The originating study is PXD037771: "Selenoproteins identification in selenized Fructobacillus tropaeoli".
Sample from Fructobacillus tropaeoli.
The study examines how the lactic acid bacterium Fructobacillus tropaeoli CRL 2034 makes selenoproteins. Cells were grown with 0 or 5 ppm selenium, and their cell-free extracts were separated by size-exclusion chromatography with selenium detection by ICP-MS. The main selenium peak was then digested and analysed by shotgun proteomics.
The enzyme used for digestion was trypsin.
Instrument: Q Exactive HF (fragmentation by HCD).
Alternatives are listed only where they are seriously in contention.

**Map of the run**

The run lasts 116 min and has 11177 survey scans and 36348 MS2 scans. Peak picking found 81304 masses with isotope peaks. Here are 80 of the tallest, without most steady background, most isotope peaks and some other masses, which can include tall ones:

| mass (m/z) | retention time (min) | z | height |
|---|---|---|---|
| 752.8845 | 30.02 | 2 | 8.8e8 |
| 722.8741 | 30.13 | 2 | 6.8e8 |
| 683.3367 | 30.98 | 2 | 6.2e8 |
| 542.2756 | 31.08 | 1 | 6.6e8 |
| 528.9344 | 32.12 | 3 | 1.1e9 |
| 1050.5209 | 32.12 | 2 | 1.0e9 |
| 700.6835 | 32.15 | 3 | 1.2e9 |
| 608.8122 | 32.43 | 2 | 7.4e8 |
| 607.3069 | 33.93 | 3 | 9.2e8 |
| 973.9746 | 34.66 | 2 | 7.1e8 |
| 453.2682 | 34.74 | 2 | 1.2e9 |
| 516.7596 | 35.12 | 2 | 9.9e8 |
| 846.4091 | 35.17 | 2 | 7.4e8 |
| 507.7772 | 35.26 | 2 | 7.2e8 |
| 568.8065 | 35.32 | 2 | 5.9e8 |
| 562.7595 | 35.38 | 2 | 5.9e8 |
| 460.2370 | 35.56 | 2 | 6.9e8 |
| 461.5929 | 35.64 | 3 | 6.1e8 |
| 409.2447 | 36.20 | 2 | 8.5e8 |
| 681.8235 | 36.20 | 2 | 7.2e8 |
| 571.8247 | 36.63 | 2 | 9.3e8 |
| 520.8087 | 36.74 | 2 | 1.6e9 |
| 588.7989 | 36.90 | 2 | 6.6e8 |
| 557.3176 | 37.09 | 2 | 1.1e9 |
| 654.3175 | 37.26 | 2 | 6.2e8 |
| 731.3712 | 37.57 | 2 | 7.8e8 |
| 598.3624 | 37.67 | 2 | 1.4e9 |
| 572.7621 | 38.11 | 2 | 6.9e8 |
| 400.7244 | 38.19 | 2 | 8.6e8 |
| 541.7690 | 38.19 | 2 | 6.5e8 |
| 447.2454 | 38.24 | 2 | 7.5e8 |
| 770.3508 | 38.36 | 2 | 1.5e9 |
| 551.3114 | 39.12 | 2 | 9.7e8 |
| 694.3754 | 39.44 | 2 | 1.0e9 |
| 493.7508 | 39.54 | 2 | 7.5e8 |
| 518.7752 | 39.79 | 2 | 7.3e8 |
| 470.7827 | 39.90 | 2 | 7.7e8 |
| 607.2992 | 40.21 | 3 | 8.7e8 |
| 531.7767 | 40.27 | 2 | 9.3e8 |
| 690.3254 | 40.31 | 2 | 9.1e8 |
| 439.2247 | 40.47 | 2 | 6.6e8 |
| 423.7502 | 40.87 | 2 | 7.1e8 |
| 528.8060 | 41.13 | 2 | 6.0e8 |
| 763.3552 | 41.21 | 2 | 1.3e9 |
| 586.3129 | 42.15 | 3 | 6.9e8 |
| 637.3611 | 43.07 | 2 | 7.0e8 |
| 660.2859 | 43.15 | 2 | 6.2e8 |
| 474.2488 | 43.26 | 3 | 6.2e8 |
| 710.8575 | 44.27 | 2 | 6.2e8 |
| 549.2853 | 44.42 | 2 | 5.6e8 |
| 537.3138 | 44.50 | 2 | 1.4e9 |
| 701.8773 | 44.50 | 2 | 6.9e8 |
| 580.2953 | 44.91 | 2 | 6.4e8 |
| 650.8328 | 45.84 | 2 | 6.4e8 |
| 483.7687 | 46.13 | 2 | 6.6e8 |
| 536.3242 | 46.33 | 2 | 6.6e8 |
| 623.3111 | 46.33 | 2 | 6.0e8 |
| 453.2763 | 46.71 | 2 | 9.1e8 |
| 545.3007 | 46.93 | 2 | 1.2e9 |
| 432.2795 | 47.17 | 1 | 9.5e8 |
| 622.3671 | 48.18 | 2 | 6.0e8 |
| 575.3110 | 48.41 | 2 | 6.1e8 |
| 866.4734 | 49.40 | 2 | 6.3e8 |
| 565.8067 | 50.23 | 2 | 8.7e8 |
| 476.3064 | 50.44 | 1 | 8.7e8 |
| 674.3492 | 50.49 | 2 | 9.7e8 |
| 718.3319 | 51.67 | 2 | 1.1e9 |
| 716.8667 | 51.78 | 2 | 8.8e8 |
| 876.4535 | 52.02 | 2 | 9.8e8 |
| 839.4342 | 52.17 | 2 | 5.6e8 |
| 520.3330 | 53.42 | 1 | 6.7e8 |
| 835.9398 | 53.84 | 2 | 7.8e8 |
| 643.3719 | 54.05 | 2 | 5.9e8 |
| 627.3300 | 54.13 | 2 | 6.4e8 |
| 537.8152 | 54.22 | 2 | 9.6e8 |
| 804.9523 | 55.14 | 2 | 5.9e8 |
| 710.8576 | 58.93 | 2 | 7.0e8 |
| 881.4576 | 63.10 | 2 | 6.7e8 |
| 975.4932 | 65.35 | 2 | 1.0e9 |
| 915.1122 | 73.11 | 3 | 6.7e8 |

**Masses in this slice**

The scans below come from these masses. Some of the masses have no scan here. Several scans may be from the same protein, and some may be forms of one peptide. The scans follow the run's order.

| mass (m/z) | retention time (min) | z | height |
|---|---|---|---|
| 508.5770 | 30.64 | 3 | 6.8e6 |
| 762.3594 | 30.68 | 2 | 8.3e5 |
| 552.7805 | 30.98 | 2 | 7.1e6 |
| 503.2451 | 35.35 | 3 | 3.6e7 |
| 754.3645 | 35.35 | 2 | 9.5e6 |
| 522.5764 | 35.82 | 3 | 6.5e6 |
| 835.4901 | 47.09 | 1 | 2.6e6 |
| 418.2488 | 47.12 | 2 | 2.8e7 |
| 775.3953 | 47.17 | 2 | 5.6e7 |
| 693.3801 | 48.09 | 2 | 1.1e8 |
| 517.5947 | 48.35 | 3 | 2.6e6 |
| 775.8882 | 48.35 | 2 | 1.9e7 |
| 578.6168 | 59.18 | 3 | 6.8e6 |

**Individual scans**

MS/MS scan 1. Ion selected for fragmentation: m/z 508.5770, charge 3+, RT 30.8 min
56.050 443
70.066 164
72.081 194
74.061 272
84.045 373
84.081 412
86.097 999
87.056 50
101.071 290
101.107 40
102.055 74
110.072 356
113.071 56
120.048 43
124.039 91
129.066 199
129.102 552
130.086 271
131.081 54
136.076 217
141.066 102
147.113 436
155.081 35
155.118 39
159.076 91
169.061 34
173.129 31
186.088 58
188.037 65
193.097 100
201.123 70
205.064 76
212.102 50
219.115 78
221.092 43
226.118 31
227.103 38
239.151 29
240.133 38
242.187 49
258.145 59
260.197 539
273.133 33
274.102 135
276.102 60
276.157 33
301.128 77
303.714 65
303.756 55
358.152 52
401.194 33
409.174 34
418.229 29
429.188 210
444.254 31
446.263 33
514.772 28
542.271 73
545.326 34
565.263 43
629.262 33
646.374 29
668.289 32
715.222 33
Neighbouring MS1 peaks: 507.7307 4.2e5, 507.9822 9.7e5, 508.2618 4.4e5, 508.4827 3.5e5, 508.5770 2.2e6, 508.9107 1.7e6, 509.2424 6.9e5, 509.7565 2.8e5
Sequence: AGM[Oxidation]GYTGSHTVADLK
Estimated probability: 0.99
Peak identities:
ion	m/z
y1+	147.113
y1++	74.061
y2+	260.197
y4+	446.263
y5+	545.326
y6+	646.374
y10++	514.772
b2+	129.066
b3+	276.102
y1-H2O+	129.102
y1-NH3+	130.086
y2-H2O+	242.187
b3-CH4SO+	212.102
a2+	101.071
TG-CO internal	131.081
TG-H2O internal	141.066
TG internal	159.076
TV-CO internal	173.129
GY-CO internal	193.097
TV internal	201.123
GM[Oxidation] internal	205.064
GY internal	221.092
YTGS internal	409.174
imm V	72.081
imm K-NH3	84.081
imm L/I	86.097
imm K	101.107
imm H	110.072
imm Y	136.076

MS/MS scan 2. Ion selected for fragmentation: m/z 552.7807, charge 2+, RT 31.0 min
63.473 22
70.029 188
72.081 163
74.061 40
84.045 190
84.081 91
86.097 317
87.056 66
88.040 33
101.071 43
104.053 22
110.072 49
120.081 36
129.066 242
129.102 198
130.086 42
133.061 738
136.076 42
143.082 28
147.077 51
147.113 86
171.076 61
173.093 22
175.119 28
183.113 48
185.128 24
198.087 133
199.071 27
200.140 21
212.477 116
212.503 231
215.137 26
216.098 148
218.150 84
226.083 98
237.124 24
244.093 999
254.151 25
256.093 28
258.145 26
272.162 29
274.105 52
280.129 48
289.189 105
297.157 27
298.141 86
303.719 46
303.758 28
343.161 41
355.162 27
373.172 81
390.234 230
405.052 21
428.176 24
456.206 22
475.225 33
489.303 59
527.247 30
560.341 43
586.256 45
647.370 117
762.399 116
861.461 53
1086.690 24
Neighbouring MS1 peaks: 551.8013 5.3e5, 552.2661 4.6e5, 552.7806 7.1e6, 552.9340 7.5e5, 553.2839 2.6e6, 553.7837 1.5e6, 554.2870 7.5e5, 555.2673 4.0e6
Sequence: unidentified

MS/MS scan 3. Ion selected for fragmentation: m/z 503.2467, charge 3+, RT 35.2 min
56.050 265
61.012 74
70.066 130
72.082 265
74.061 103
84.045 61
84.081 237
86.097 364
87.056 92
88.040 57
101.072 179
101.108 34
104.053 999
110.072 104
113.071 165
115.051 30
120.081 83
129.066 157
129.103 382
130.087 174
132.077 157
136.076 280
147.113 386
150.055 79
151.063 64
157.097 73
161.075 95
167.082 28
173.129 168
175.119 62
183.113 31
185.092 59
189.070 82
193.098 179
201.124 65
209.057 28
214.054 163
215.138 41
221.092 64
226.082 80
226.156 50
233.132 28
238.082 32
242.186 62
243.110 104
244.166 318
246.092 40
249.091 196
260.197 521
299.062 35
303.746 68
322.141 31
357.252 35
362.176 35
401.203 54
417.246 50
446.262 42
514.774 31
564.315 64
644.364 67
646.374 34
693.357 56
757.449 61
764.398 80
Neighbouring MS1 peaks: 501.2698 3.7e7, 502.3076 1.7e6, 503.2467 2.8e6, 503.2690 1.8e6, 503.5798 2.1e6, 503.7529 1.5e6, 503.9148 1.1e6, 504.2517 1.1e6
Against scan 1, this peptide measures about 15.99 Da lighter. The peaks in common include that scan's b2+, y1+, y1++, y2+, y4+, y6+ and y10++.
Sequence: AGMGYTGSHTVADLK
Estimated probability: 0.90
Peak identities:
ion	m/z
y1+	147.113
y1++	74.061
y2+	260.197
y4+	446.262
y6+	646.374
y10++	514.774
b2+	129.066
y1-H2O+	129.103
y1-NH3+	130.087
y2-H2O+	242.186
a2+	101.072
GM-CO internal	161.075
TV-CO internal	173.129
TV-H2O internal	183.113
GM internal	189.070
GY-CO internal	193.098
TV internal	201.124
GY internal	221.092
GMG internal	246.092
GYT internal	322.141
imm V	72.082
imm K-NH3	84.081
imm L/I	86.097
imm D	88.040
imm K	101.108
imm M	104.053
imm H	110.072
imm Y	136.076
Probably co-isolated: TM[Oxidation]IATDIPK (2+), giving y2+ 244.166, b2+ 249.091, y3+ 357.252, b3+ 362.176, y6+ 644.364, y7+ 757.449

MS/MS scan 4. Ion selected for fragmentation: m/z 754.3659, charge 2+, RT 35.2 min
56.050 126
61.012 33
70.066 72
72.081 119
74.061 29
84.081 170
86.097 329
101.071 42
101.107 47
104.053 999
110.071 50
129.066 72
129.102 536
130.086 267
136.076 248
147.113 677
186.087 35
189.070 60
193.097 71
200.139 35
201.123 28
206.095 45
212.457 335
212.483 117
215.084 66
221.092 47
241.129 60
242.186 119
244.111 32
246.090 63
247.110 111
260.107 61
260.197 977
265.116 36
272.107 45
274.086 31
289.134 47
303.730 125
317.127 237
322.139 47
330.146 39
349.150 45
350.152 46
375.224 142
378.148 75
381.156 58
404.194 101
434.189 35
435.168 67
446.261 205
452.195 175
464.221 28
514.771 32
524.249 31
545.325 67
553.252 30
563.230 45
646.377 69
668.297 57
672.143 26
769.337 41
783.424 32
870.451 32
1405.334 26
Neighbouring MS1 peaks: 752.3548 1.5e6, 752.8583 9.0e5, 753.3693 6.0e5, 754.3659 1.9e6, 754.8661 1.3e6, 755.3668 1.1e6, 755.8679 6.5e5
Same neutral mass as scan 3, at another charge and at about the same time. Recurring here: that scan's b2+, y1+, y2+, y4+, y6+ and y10++.
Sequence: AGMGYTGSHTVADLK
Estimated probability: 0.99
Peak identities:
ion	m/z
y1+	147.113
y2+	260.197
y3+	375.224
y4+	446.261
y5+	545.325
y6+	646.377
y10++	514.771
b2+	129.066
b3+	260.107
b4+	317.127
y1-H2O+	129.102
y1-NH3+	130.086
y2-H2O+	242.186
b6-H2O+	563.230
a2+	101.071
a4+	289.134
GM internal	189.070
GY-CO internal	193.097
TV internal	201.123
GY internal	221.092
GMG internal	246.090
YT-H2O internal	247.110
YT internal	265.116
GYT internal	322.139
imm V	72.081
imm T	74.061
imm K-NH3	84.081
imm L/I	86.097
imm K	101.107
imm M	104.053
imm H	110.071
imm Y	136.076

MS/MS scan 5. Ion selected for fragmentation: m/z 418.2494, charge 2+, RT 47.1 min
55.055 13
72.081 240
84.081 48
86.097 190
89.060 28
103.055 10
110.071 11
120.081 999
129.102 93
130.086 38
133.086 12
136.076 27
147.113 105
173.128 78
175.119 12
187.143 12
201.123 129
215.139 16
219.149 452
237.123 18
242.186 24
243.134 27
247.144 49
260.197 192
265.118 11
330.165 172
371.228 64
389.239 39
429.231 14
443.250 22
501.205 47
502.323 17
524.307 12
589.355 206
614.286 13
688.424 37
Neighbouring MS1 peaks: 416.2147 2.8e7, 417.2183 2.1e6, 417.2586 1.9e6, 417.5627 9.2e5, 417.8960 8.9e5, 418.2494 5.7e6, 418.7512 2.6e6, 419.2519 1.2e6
Sequence: FVSLELK
Estimated probability: 0.99
Peak identities:
ion	m/z
y1+	147.113
y2+	260.197
y3+	389.239
y4+	502.323
y5+	589.355
y6+	688.424
b2+	247.144
y1-H2O+	129.102
y1-NH3+	130.086
y2-H2O+	242.186
y3-H2O+	371.228
a2+	219.149
SL-CO internal	173.128
SL internal	201.123
LE-CO internal	215.139
LE internal	243.134
SLE internal	330.165
VSLE internal	429.231
SLEL internal	443.250
imm V	72.081
imm K-NH3	84.081
imm L/I	86.097
imm F	120.081

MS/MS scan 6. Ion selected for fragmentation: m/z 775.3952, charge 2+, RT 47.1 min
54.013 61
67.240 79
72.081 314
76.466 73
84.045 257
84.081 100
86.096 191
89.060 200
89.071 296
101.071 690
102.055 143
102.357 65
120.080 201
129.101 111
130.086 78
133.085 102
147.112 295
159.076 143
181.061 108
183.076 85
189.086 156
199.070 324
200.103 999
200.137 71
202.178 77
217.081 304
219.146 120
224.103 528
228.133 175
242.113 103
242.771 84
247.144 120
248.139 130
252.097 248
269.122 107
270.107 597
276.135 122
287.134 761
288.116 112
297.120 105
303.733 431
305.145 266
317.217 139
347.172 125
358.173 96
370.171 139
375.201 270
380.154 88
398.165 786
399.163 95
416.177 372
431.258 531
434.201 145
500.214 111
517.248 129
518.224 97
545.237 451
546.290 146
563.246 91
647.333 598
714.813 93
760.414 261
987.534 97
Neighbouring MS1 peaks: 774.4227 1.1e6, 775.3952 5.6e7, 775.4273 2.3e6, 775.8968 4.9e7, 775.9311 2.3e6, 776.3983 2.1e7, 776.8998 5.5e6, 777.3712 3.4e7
Sequence: ESAQFVQITDNGLK
Estimated probability: 0.99
Peak identities:
ion	m/z
y1+	147.112
y3+	317.217
y4+	431.258
y5+	546.290
y6+	647.333
y7+	760.414
y9+	987.534
b2+	217.081
b3+	288.116
b4+	416.177
b5+	563.246
y1-H2O+	129.101
y1-NH3+	130.086
b2-H2O+	199.070
b3-H2O+	270.107
b4-H2O+	398.165
b5-H2O+	545.237
a1+	102.055
a2+	189.086
SA internal	159.076
AQ internal	200.103
VQ-CO internal	200.137
FV-CO internal	219.146
VQ internal	228.133
FV internal	247.144
QF-CO internal	248.139
SAQ-H2O internal	269.122
QF internal	276.135
SAQ internal	287.134
AQF internal	347.172
QFV internal	375.201
SAQF internal	434.201
imm V	72.081
imm E-H2O	84.045
imm K-NH3	84.081
imm L/I	86.096
imm Q	101.071
imm F	120.080

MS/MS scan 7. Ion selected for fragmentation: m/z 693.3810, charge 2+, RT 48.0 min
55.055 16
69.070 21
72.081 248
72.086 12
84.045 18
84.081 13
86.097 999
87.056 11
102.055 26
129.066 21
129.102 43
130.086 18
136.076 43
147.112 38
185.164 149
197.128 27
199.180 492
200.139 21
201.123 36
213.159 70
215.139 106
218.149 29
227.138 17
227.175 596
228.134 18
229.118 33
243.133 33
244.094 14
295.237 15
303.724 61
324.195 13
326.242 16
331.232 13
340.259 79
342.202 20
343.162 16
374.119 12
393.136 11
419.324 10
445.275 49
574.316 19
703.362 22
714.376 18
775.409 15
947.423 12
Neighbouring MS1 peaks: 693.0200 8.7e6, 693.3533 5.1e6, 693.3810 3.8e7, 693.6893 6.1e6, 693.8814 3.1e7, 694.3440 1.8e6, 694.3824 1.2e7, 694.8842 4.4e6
Sequence: ILIVEDEENLAK
Estimated probability: 0.99
Peak identities:
ion	m/z
y1+	147.112
y2+	218.149
y3+	331.232
y4+	445.275
y5+	574.316
y6+	703.362
y8+	947.423
b2+	227.175
b3+	340.259
y1-H2O+	129.102
y1-NH3+	130.086
y2-H2O+	200.139
y2-NH3+	201.123
a2+	199.180
IV-CO internal	185.164
IV internal	213.159
NL internal	228.134
VE internal	229.118
EN internal	244.094
LIV internal	326.242
IVE internal	342.202
EDE internal	374.119
imm V	72.081
imm E-H2O	84.045
imm K-NH3	84.081
imm L/I	86.097
imm N	87.056
imm E	102.055

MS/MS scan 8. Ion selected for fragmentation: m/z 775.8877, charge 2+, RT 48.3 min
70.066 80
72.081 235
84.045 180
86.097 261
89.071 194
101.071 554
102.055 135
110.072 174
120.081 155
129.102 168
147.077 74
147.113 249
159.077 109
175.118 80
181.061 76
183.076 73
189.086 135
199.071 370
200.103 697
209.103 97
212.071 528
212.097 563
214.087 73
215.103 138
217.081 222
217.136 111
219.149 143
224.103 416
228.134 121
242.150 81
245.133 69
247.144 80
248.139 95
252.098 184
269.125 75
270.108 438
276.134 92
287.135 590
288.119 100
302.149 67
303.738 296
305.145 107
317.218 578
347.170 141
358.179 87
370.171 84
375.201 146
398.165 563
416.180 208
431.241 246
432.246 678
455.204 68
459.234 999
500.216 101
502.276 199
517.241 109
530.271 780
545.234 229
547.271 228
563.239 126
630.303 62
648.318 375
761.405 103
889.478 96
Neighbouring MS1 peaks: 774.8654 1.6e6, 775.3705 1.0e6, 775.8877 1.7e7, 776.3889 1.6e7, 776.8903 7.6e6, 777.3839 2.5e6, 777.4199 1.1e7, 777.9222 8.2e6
Against scan 6, this peptide measures about 0.98 Da heavier. Shared peaks include scan 6's b2+, b3+, b4+, b5+, y1+ and y3+. Moved by the same mass: that scan's y4+ to 432.246, y5+ to 547.271, y6+ to 648.318, y7+ to 761.405.
Sequence: ESAQFVQITDN[Deamidated]GLK
Estimated probability: 0.99
Peak identities:
ion	m/z
y1+	147.113
y3+	317.218
y4+	432.246
y5+	547.271
y6+	648.318
y7+	761.405
b2+	217.081
b3+	288.119
b4+	416.180
b5+	563.239
y1-H2O+	129.102
y6-H2O+	630.303
b2-H2O+	199.071
b3-H2O+	270.108
b4-H2O+	398.165
b5-H2O+	545.234
a1+	102.055
a2+	189.086
SAQ-H2O internal	269.125
SAQ internal	287.135
AQF internal	347.170
QFV internal	375.201
imm V	72.081
imm E-H2O	84.045
imm L/I	86.097
imm Q	101.071
imm F	120.081

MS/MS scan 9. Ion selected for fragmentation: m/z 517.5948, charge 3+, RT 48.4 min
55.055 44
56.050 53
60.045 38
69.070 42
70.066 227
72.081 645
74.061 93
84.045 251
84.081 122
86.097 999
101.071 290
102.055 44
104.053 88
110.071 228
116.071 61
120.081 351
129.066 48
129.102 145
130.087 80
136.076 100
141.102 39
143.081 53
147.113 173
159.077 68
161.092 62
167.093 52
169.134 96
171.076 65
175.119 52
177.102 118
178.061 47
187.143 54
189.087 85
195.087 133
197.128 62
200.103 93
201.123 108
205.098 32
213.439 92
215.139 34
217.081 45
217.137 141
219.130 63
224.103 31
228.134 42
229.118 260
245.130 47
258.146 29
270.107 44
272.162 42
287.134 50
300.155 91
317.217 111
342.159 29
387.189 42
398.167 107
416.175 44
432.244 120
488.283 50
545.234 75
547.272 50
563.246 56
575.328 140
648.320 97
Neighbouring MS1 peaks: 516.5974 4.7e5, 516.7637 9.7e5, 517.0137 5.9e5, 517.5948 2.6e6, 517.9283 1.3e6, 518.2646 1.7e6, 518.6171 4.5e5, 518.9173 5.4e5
Same neutral mass as scan 8, at another charge and at about the same time. Shared peaks include that scan's b2+, b4+, b5+, y1+, y3+, y4+, y5+ and y6+.
Sequence: ESAQFVQITDN[Deamidated]GLK
Estimated probability: 0.99
Peak identities:
ion	m/z
y1+	147.113
y1++	74.061
y3+	317.217
y4+	432.244
y5+	547.272
y6+	648.320
b2+	217.081
b4+	416.175
b5+	563.246
y1-H2O+	129.102
y1-NH3+	130.087
b3-H2O+	270.107
b4-H2O+	398.167
b5-H2O+	545.234
a1+	102.055
a2+	189.087
SA internal	159.077
IT-CO internal	187.143
IT-H2O internal	197.128
AQ internal	200.103
IT internal	215.139
VQ internal	228.134
SAQ internal	287.134
FVQI internal	488.283
imm S	60.045
imm V	72.081
imm E-H2O	84.045
imm K-NH3	84.081
imm L/I	86.097
imm Q	101.071
imm F	120.081

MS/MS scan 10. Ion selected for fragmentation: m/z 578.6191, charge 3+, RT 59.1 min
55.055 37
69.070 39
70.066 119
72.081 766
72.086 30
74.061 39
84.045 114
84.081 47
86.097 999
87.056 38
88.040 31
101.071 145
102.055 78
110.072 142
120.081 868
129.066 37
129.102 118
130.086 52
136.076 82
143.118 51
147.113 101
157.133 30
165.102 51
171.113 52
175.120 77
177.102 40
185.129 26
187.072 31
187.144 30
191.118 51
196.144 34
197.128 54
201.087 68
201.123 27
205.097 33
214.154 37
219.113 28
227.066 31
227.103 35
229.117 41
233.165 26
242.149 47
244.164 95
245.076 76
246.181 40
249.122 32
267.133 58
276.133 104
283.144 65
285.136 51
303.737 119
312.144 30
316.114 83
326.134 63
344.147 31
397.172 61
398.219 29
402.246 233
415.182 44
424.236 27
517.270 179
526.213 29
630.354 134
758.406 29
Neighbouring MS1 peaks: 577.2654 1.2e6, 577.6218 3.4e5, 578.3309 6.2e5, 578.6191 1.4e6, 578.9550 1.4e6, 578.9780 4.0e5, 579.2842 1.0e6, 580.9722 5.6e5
Sequence: EDVAEDAVFQIDGGLR
Estimated probability: 0.99
Peak identities:
ion	m/z
y1+	175.120
y4+	402.246
y5+	517.270
y6+	630.354
y7+	758.406
b2+	245.076
b3+	344.147
b4+	415.182
b2-H2O+	227.066
b3-H2O+	326.134
b4-H2O+	397.172
b5-H2O+	526.213
a1+	102.055
VA-CO internal	143.118
VA internal	171.113
DA internal	187.072
AE internal	201.087
ID-CO internal	201.123
QI-CO internal	214.154
ID internal	229.117
QI internal	242.149
FQ internal	276.133
AED internal	316.114
imm V	72.081
imm E-H2O	84.045
imm L/I	86.097
imm D	88.040
imm Q	101.071
imm F	120.081

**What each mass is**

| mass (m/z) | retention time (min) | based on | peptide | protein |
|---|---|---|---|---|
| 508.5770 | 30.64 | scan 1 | AGM[Oxidation]GYTGSHTVADLK | IMP dehydrogenase/GMP reductase (GuaB) (A0ABM9MRT8) |
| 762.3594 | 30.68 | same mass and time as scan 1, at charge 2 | AGM[Oxidation]GYTGSHTVADLK | IMP dehydrogenase/GMP reductase (GuaB) (A0ABM9MRT8) |
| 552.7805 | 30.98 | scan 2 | unknown | - |
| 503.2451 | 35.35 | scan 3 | AGMGYTGSHTVADLK | IMP dehydrogenase/GMP reductase (GuaB) (A0ABM9MRT8) |
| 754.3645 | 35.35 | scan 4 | AGMGYTGSHTVADLK | IMP dehydrogenase/GMP reductase (GuaB) (A0ABM9MRT8) |
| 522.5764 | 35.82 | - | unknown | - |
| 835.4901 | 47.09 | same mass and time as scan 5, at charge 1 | FVSLELK | OmpR family (A0A3F3H287) |
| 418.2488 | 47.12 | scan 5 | FVSLELK | OmpR family (A0A3F3H287) |
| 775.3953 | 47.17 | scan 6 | ESAQFVQITDNGLK | IMP dehydrogenase/GMP reductase (GuaB) (A0ABM9MRT8) |
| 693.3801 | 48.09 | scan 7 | ILIVEDEENLAK | OmpR family (A0A3F3H287) |
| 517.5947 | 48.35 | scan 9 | ESAQFVQITDN[Deamidated]GLK | IMP dehydrogenase/GMP reductase (GuaB) (A0ABM9MRT8) |
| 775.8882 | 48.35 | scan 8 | ESAQFVQITDN[Deamidated]GLK | IMP dehydrogenase/GMP reductase (GuaB) (A0ABM9MRT8) |
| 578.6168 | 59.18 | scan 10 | EDVAEDAVFQIDGGLR | IMP dehydrogenase/GMP reductase (GuaB) (A0ABM9MRT8) |

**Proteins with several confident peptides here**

- Scans 1, 3, 4, 6, 8, 9 and 10: 3 peptides of IMP dehydrogenase/GMP reductase (GuaB) (R53137_KAKDMLNK_00532, A0ABM9MRT8). These scans cover residues 253-297 of its 319 residues.
- Scans 5 and 7: 2 peptides of OmpR family (FTRO_0060220, A0A3F3H287). These scans cover residues 4-22 of its 229 residues.